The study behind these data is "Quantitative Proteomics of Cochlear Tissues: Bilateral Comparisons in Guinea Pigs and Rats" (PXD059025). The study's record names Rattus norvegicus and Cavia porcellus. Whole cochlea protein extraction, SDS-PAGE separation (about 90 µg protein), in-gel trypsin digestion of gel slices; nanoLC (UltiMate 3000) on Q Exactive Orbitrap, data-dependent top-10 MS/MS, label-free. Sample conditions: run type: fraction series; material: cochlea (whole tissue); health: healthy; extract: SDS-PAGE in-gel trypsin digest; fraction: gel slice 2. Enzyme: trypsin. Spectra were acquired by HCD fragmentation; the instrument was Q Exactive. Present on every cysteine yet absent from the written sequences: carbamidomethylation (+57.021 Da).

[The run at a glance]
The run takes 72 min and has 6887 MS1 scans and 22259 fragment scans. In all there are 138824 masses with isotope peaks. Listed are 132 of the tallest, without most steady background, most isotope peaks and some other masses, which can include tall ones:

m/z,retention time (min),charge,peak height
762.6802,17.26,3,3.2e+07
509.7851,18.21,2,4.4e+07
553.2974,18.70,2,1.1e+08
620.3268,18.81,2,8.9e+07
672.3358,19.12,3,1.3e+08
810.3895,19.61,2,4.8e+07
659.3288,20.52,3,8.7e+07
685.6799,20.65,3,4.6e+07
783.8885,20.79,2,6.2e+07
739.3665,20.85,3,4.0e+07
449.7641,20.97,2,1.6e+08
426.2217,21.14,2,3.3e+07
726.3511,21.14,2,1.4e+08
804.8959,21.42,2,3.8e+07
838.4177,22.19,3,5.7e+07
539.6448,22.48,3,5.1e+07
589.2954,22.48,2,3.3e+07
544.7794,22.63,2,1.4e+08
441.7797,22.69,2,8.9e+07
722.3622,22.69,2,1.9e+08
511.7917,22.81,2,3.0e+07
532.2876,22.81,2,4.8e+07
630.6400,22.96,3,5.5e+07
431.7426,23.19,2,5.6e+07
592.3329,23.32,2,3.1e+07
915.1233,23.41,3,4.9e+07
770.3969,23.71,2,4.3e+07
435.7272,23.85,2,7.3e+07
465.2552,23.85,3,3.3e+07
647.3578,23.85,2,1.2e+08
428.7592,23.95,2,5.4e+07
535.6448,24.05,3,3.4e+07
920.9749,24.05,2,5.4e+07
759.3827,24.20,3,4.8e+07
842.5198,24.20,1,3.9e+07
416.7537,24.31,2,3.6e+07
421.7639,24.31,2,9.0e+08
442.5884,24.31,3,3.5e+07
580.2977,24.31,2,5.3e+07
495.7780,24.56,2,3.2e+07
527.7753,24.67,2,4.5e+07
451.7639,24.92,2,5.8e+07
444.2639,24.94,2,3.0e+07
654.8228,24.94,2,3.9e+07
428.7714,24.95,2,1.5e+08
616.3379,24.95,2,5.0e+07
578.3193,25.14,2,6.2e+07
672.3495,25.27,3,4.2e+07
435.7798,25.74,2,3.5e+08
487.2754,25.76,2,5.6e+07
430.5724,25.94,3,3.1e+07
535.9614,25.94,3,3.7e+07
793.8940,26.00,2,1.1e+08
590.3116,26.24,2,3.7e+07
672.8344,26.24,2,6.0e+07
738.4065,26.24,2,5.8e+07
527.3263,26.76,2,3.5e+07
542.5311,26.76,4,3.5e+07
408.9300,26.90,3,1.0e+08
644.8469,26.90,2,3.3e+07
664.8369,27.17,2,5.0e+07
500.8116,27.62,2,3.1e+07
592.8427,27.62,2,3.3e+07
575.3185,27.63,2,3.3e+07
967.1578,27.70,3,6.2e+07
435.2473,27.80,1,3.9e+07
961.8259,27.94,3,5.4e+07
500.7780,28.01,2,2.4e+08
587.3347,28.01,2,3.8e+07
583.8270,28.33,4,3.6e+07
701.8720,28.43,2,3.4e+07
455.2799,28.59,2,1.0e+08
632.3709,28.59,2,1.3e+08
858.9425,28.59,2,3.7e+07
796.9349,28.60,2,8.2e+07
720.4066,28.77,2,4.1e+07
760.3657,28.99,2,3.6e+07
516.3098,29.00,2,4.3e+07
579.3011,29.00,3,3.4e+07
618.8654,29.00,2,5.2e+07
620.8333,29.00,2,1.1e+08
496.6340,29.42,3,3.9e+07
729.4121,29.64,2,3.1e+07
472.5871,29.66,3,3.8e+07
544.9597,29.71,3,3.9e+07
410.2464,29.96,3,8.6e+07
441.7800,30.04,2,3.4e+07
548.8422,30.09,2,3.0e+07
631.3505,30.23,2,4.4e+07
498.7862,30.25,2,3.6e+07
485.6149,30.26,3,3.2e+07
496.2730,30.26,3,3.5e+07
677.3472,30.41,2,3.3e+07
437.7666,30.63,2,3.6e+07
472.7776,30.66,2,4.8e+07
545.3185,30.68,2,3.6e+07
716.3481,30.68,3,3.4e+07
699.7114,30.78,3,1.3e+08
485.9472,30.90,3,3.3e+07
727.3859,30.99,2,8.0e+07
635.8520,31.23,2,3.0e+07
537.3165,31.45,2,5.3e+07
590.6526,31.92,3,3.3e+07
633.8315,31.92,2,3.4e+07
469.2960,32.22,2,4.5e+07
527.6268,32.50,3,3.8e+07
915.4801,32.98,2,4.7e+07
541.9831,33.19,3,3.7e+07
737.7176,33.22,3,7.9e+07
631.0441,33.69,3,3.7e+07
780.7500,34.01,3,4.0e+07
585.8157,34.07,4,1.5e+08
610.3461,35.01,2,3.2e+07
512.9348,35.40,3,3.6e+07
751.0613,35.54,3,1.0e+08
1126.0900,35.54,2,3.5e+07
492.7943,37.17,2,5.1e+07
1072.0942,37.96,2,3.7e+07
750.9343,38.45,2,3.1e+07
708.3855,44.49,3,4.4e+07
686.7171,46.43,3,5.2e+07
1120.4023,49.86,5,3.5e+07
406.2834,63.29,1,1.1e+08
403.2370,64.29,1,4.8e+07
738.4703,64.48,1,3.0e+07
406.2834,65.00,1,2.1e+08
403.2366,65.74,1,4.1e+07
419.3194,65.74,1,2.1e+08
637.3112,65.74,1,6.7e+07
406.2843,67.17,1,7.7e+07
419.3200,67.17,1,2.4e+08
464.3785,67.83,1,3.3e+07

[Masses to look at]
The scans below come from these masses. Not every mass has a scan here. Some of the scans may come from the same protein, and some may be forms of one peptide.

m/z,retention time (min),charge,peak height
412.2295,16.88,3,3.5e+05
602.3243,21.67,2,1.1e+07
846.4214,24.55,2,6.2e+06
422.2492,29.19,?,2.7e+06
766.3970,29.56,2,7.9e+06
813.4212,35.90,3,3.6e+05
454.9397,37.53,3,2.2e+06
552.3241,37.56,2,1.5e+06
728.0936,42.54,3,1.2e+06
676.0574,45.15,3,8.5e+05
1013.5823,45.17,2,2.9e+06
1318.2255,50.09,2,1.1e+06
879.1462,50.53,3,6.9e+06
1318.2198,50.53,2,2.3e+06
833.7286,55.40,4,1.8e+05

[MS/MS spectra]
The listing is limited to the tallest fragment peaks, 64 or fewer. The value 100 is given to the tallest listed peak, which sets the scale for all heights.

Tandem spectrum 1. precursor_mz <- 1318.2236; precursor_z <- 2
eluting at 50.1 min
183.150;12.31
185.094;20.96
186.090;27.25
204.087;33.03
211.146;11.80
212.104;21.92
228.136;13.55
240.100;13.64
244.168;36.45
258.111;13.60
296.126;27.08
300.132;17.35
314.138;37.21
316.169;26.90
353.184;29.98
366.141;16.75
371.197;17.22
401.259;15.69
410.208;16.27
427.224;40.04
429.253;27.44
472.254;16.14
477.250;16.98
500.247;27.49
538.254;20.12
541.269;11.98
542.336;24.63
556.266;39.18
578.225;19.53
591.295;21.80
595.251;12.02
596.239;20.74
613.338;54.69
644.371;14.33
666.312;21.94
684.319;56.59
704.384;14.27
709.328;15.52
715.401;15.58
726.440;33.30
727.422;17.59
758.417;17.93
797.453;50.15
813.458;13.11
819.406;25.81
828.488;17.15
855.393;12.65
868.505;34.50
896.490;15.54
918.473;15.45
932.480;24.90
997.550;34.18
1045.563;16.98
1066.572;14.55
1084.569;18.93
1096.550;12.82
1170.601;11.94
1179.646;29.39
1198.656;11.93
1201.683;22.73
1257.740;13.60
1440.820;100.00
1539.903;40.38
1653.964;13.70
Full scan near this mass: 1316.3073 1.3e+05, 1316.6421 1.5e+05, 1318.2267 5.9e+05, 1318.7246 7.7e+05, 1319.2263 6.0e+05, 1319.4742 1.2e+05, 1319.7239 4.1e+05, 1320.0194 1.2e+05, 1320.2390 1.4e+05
Top candidate: NANPSELEQIVPSPAFILAAESLPK [90%]
Source protein: Collagen alpha-3(VI) chain (Col6a3, A0A8I6AHL9)
Peak annotations:
186.09: b2
244.17: y2
296.13: PSE-H2O internal
300.13: b3
314.14: PSE internal
316.17: PAF internal
353.18: PSPA internal
371.20: LEQ internal
427.22: PSEL internal
429.25: PAFI internal
542.34: PAFIL internal
556.27: PSELE internal
595.25: b6-H2O
596.24: b6-NH3
613.34: PSPAFI internal
644.37: y6
709.33: b7-NH3
715.40: y7
828.49: y8
855.39: b8
1096.55: b10
1440.82: y14
1539.90: y15

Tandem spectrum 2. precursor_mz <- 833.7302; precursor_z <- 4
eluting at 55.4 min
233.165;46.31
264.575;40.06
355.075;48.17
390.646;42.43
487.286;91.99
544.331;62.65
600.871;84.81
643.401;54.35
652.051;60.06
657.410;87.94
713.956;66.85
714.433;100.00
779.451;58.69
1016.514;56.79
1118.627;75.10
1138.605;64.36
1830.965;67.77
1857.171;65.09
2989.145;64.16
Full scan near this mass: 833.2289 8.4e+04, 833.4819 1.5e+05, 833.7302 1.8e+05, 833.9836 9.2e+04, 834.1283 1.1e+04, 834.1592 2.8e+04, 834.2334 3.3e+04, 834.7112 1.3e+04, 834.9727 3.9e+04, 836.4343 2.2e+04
Top candidate: IREHVPQLLLLLMAGPSEDVYLQAANALVR via the M+2 peak [45%] or IREHVPQ[Deamidated]LLLLLMAGPSEDVYLQAANALVR via the M+1 peak [15%]
The extra dalton could be deamidation or an isotope peak.
Source protein: Collagen alpha-3(VI) chain (Col6a3, A0A8I6AHL9), if the peptide is right
Peak annotations (top candidate):
487.29: b8²⁺
643.40: y6
714.43: y7
1118.63: y10

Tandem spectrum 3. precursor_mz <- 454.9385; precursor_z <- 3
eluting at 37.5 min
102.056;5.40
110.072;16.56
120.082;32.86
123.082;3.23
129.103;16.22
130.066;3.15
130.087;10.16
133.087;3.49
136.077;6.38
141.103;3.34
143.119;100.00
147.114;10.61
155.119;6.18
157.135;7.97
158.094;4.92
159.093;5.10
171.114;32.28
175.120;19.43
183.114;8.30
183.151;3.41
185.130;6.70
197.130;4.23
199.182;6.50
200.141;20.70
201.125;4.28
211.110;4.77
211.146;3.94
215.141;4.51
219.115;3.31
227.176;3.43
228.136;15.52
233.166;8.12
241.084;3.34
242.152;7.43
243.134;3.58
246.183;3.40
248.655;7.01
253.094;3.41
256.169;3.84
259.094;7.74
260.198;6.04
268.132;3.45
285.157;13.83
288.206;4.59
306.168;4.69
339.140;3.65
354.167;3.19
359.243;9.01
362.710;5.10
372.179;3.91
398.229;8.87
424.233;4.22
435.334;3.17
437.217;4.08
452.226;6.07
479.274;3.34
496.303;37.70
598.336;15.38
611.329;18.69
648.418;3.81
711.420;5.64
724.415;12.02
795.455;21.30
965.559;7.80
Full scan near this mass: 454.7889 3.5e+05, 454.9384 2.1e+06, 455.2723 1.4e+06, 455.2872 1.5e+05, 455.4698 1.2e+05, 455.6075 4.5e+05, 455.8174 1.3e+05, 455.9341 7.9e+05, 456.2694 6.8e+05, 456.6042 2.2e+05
Top candidate: GLNLGLALDHALR [99%]
Source protein: Collagen alpha-3(VI) chain (Col6a3, A0A8I6AHL9)
Peak annotations:
110.07: immonium H
143.12: a2
157.14: LA-CO internal
158.09: y1-NH3
171.11: b2
175.12: y1
185.13: LA internal
200.14: LN-CO internal
228.14: LN internal
242.15: GLA internal
248.66: y4²⁺
253.09: DH internal
268.13: b3-NH3
285.16: b3
288.21: y2
306.17: y5²⁺
359.24: y3
362.71: y6²⁺
398.23: y7²⁺
437.22: ALDH internal
479.27: y4-NH3
496.30: y4
611.33: y5
724.42: y6
795.46: y7
965.56: y9

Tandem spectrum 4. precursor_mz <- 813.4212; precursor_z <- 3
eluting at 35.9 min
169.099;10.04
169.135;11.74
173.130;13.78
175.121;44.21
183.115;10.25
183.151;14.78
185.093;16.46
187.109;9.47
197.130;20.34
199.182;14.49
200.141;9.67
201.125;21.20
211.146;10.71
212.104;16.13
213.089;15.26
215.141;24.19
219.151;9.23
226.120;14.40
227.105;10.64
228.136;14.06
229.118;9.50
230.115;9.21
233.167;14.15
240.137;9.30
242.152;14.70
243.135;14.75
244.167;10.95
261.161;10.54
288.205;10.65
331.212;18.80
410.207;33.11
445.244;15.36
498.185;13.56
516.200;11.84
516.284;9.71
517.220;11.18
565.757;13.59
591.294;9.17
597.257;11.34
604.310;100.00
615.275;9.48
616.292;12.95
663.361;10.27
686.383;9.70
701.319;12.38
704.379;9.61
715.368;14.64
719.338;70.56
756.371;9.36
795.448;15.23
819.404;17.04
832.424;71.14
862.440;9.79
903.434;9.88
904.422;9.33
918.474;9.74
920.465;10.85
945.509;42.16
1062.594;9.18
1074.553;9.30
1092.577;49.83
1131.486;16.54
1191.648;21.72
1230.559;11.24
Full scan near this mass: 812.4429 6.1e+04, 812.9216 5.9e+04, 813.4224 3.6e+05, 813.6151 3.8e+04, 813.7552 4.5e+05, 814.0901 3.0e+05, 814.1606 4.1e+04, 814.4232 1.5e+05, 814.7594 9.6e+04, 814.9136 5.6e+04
Top candidate: QTSDTVSGEKDVVFLIDGSEGVR [90%]
Source protein: Collagen alpha-3(VI) chain (Col6a3, A0A8I6AHL9)
Peak annotations:
169.10: VS-H2O internal
173.13: TV-CO internal
175.12: y1
183.12: TV-H2O internal
187.11: VS internal
201.13: TV internal
212.10: b2-H2O
213.09: b2-NH3
229.12: ID internal
230.12: b2
233.17: FL-CO internal
261.16: FL internal
331.21: y3
516.20: b5-NH3
565.76: b11-H2O²⁺
604.31: y6
701.32: b7-H2O
719.34: y7
832.42: y8
945.51: y9
1092.58: y10
1131.49: b11-NH3
1191.65: y11
1230.56: b12-NH3

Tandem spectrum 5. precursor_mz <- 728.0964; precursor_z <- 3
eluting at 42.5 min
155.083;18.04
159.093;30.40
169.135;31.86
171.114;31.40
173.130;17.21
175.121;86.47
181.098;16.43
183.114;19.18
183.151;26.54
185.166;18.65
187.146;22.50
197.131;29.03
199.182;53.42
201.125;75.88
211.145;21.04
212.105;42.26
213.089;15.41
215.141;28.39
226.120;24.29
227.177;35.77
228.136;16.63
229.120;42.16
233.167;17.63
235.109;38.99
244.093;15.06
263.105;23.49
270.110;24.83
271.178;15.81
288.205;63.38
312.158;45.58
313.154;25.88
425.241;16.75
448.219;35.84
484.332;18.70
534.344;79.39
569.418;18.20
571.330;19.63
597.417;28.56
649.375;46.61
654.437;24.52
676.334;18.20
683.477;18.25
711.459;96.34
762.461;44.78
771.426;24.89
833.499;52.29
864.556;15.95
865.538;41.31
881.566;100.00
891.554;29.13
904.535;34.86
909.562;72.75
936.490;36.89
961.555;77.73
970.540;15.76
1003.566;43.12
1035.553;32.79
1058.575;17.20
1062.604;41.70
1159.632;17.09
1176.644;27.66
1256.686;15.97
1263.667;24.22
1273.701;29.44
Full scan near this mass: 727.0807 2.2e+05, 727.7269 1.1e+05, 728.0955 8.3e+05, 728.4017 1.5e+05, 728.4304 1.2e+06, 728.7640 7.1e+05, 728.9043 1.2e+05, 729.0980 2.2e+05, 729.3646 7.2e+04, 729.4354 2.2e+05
Top candidate: RLTLLGGPTPNTGAALDFVLR [99%]
Source protein: Collagen alpha-3(VI) chain (Col6a3, A0A8I6AHL9)
Peak annotations:
155.08: GP internal
171.11: LG internal
175.12: y1
187.15: LT-CO internal
197.13: LT-H2O internal
199.18: LL-CO internal
201.13: LD-CO internal
212.11: PN internal
215.14: LT internal
227.18: LL internal
228.14: LGG internal
229.12: LD internal
235.11: DF-CO internal
263.11: DF internal
271.18: y2-NH3
288.21: y2
313.15: TPN internal
484.33: b4
534.34: y4
569.42: a5
597.42: b5
649.38: y5
654.44: b6
711.46: b7
762.46: y6
833.50: y7
881.57: a9
891.55: b9-H2O
904.54: y8
909.56: b9
961.56: y9
1062.60: y10
1159.63: y11-NH3
1176.64: y11
1256.69: y12-NH3
1273.70: y12

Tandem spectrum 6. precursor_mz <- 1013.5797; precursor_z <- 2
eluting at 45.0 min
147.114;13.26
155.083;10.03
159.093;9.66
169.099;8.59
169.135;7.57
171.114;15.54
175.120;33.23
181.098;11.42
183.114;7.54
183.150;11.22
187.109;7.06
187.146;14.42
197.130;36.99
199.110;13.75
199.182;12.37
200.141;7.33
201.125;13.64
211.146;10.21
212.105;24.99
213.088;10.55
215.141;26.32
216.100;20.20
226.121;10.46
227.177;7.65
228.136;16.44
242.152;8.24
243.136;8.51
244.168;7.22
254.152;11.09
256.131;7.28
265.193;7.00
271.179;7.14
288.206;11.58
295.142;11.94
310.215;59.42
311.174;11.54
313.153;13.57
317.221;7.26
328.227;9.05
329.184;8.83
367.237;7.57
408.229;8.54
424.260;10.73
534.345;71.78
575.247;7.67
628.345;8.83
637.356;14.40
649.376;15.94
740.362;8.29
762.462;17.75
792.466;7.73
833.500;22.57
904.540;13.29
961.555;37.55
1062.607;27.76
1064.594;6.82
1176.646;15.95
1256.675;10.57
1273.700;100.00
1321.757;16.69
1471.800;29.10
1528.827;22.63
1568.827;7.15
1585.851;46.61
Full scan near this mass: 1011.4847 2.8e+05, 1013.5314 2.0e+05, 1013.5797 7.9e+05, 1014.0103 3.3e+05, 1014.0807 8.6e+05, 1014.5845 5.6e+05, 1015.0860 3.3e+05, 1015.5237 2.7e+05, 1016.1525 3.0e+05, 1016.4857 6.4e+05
Compared with scan 5, the neutral mass is about 156.12 Da lighter. Recurring here: scan 5's y5, y6, y7, y8, y9, y10, y11 and y12.
Top candidate: LTLLGGPTPNTGAALDFVLR [99%]
Source protein: Collagen alpha-3(VI) chain (Col6a3, A0A8I6AHL9)
Peak annotations:
155.08: GP internal
171.11: LG internal
175.12: y1
181.10: PT-H2O internal
187.15: a2
197.13: b2-H2O
199.11: PT internal
199.18: LL-CO internal
212.11: PN internal
215.14: b2
216.10: NT internal
227.18: LL internal
228.14: LGG internal
256.13: GPT internal
271.18: y2-NH3
288.21: y2
295.14: TPN-H2O internal
310.22: b3-H2O
313.15: TPN internal
328.23: b3
534.35: y4
628.35: y12-H2O²⁺
637.36: y12²⁺
649.38: y5
762.46: y6
833.50: y7
904.54: y8
961.56: y9
1062.61: y10
1176.65: y11
1256.68: y12-NH3
1273.70: y12
1471.80: y14
1528.83: y15
1568.83: y16-NH3
1585.85: y16

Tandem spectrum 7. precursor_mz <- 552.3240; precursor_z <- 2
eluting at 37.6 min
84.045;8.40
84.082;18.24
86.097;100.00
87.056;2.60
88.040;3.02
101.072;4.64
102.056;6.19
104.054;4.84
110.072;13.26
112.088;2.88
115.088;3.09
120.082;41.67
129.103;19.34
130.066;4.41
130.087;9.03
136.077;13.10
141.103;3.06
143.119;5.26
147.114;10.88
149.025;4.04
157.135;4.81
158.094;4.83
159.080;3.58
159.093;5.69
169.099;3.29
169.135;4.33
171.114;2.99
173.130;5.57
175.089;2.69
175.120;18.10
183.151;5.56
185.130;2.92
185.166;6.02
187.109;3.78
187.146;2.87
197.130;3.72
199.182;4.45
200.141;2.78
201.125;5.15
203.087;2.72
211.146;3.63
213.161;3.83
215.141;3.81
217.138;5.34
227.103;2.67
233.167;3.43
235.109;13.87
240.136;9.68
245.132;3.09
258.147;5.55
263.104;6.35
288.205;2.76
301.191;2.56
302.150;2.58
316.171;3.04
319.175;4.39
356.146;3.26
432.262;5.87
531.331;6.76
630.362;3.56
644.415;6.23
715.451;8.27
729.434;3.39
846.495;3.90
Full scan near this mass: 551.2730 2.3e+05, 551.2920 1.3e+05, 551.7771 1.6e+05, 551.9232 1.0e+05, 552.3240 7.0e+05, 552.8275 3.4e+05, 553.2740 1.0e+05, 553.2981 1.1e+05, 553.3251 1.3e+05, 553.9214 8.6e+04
Top candidate: GSIMALVIGSR [99%]
Source protein: Collagen alpha-3(VI) chain (Col6a3, A0A8I6AHL9)
Peak annotations:
86.10: immonium L/I
104.05: immonium M
112.09: immonium R-NH3
158.09: y1-NH3
175.12: y1
240.14: b3-H2O
258.15: b3
302.15: y3-NH3
316.17: IMA internal
319.18: y3
432.26: y4
531.33: y5
644.42: y6
715.45: y7
846.50: y8

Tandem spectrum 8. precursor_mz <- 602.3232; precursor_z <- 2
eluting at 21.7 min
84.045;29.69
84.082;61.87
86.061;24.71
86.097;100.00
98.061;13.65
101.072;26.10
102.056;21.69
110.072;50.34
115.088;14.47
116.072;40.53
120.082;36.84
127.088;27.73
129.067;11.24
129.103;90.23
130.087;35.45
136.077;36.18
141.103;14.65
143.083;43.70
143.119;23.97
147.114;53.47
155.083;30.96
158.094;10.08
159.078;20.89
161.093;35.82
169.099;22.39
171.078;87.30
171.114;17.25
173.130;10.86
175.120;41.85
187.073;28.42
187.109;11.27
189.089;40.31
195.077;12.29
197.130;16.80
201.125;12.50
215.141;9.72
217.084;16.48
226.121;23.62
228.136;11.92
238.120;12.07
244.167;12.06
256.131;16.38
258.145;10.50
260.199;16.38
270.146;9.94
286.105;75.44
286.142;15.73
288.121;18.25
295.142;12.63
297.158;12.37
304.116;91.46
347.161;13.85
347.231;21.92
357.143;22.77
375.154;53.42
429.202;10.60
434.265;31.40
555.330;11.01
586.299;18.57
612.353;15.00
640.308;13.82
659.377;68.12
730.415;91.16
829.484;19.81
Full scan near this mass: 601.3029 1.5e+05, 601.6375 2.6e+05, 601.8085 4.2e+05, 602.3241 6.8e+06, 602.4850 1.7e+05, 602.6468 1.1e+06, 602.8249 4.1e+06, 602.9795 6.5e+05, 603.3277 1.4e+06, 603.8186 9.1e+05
Top candidate: STDAVAGPASSLK [99%]
Source protein: Collagen alpha-3(VI) chain (Col6a3, A0A8I6AHL9)
Peak annotations:
84.08: immonium K-NH3
86.10: immonium L/I
101.07: AG-CO internal
127.09: GP-CO internal
129.07: AG internal
129.10: y1-H2O
130.09: y1-NH3
141.10: PA-CO internal
143.12: AV-CO internal
147.11: y1
155.08: GP internal
159.08: AS internal
161.09: a2
169.10: PA internal
171.08: b2-H2O
171.11: AV internal
173.13: SL-CO internal
187.07: DA internal
189.09: b2
201.13: SL internal
217.08: TD internal
226.12: AGP internal
228.14: VAG internal
238.12: PAS-H2O internal
256.13: PAS internal
260.20: y2
286.11: b3-H2O
286.14: DAV internal
288.12: TDA internal
297.16: AGPA internal
304.12: b3
347.16: a4
347.23: y3
357.14: b4-H2O
375.15: b4
434.27: y4
659.38: y7
730.42: y8
829.48: y9

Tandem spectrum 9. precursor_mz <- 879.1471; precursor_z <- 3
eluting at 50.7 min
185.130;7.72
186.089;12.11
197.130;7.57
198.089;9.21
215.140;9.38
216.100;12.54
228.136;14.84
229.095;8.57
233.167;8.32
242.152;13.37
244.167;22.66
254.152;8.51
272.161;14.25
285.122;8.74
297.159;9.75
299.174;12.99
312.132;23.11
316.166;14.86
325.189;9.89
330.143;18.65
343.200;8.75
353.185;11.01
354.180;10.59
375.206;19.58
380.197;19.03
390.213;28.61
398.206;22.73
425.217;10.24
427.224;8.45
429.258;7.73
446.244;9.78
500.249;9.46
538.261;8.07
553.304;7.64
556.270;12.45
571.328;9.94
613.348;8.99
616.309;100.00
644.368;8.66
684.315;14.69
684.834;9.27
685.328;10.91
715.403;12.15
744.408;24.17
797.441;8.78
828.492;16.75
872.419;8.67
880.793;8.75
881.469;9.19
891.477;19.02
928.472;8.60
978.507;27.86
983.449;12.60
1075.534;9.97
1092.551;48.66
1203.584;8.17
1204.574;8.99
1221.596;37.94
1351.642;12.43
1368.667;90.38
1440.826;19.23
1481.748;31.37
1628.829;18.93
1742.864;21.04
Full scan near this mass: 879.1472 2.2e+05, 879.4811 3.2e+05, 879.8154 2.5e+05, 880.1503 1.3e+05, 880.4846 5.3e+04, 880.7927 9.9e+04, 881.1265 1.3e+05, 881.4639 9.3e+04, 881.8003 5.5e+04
The same neutral mass as scan 1, in a different charge state. Recurring here: scan 1's b2, y2, y6, y7, y8 and y14.
Top candidate: NANPSELEQIVPSPAFILAAESLPK [90%]
Source protein: Collagen alpha-3(VI) chain (Col6a3, A0A8I6AHL9)
Peak annotations:
186.09: b2
244.17: y2
644.37: y6
715.40: y7
828.49: y8
983.45: b9
1440.83: y14

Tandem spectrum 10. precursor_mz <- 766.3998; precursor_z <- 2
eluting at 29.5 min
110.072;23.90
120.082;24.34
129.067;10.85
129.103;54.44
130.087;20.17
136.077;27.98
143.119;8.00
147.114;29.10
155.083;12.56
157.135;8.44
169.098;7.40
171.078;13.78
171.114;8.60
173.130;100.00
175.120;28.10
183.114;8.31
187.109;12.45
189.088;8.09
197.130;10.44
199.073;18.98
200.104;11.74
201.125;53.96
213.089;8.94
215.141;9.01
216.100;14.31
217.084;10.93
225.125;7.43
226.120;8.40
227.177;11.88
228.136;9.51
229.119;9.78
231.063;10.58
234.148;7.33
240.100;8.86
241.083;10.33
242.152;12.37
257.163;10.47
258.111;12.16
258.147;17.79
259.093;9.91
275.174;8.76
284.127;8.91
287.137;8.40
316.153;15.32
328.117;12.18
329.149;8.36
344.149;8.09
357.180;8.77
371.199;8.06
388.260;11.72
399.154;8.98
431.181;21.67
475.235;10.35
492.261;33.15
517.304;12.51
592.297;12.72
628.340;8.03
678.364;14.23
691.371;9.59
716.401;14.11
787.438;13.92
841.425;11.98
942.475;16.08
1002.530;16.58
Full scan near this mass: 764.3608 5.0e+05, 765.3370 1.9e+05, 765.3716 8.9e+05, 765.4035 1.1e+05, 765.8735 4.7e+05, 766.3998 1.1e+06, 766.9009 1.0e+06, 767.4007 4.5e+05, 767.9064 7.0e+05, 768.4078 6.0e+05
Top candidate: SLDDVSQAAQELQK [99%]
Source protein: Collagen alpha-3(VI) chain (Col6a3, A0A8I6AHL9)
Peak annotations:
129.10: y1-H2O
130.09: y1-NH3
147.11: y1
173.13: a2
183.11: b2-H2O
201.13: b2
257.16: y2-H2O
258.15: y2-NH3
275.17: y2
287.14: SQA internal
316.15: b3
329.15: AQE internal
344.15: LDD internal
371.20: QEL internal
388.26: y3
431.18: b4
517.30: y4
628.34: y5-NH3
716.40: y6
787.44: y7
1002.53: y9
Further peaks fit a co-eluting peptide: DTEELTYSVPYGR (2+), giving y1 175.12, b2 217.08, y4 492.26, y6 678.36, y7 841.43, y8 942.48

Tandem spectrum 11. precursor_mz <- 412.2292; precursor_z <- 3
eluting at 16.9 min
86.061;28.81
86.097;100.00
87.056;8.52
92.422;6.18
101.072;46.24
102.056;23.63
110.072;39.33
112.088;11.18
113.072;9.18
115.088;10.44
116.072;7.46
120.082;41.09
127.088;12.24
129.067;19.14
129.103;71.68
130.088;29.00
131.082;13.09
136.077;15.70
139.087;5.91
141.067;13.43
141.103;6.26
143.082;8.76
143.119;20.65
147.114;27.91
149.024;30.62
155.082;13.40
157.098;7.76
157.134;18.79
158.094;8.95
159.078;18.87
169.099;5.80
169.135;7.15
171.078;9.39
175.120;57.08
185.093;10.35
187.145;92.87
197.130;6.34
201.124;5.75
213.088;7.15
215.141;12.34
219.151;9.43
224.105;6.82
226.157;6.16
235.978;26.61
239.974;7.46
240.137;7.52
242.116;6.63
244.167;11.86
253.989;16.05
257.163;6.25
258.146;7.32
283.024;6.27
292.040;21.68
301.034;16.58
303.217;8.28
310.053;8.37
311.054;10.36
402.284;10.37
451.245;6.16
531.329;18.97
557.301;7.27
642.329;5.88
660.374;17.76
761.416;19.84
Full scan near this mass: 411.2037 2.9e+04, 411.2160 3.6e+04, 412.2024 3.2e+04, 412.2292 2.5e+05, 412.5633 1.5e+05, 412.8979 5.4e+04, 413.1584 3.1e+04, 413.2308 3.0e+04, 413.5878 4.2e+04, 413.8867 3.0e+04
Top candidate: TLTGTTEEVKR [99%]
Source protein: a variant or close relative of Collagen alpha-3(VI) chain (Col6a3, A0A8I6AHL9)
Peak annotations:
86.10: immonium L/I
102.06: immonium E
112.09: immonium R-NH3
158.09: y1-NH3
175.12: y1
187.15: a2
197.13: b2-H2O
215.14: b2
257.16: y4-H2O²⁺
303.22: y2
402.28: y3
451.25: y8-H2O²⁺
531.33: y4
557.30: b6-H2O
660.37: y5
761.42: y6

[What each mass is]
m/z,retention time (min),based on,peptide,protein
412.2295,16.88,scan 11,TLTGTTEEVKR,a variant or close relative of Col6a3
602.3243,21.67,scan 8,STDAVAGPASSLK,Col6a3
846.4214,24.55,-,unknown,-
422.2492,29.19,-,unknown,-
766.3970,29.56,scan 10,SLDDVSQAAQELQK,Col6a3
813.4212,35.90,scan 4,QTSDTVSGEKDVVFLIDGSEGVR,Col6a3
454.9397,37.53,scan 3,GLNLGLALDHALR,Col6a3
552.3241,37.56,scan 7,GSIMALVIGSR,Col6a3
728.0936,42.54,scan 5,RLTLLGGPTPNTGAALDFVLR,Col6a3
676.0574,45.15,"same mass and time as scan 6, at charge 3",LTLLGGPTPNTGAALDFVLR,Col6a3
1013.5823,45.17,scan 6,LTLLGGPTPNTGAALDFVLR,Col6a3
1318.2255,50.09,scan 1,NANPSELEQIVPSPAFILAAESLPK,Col6a3
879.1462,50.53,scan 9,NANPSELEQIVPSPAFILAAESLPK,Col6a3
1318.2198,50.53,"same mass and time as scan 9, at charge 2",NANPSELEQIVPSPAFILAAESLPK,Col6a3
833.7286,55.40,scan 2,IREHVPQLLLLLMAGPSEDVYLQAANALVR via the M+2 peak (only a guess),"Col6a3, if the peptide is right"

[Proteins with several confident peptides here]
- Scans 1, 3, 4, 5, 6, 7, 8, 9, 10 and 11: 9 peptides of Collagen alpha-3(VI) chain (Col6a3, A0A8I6AHL9) or of its close relatives. Scan 2 may belong here too.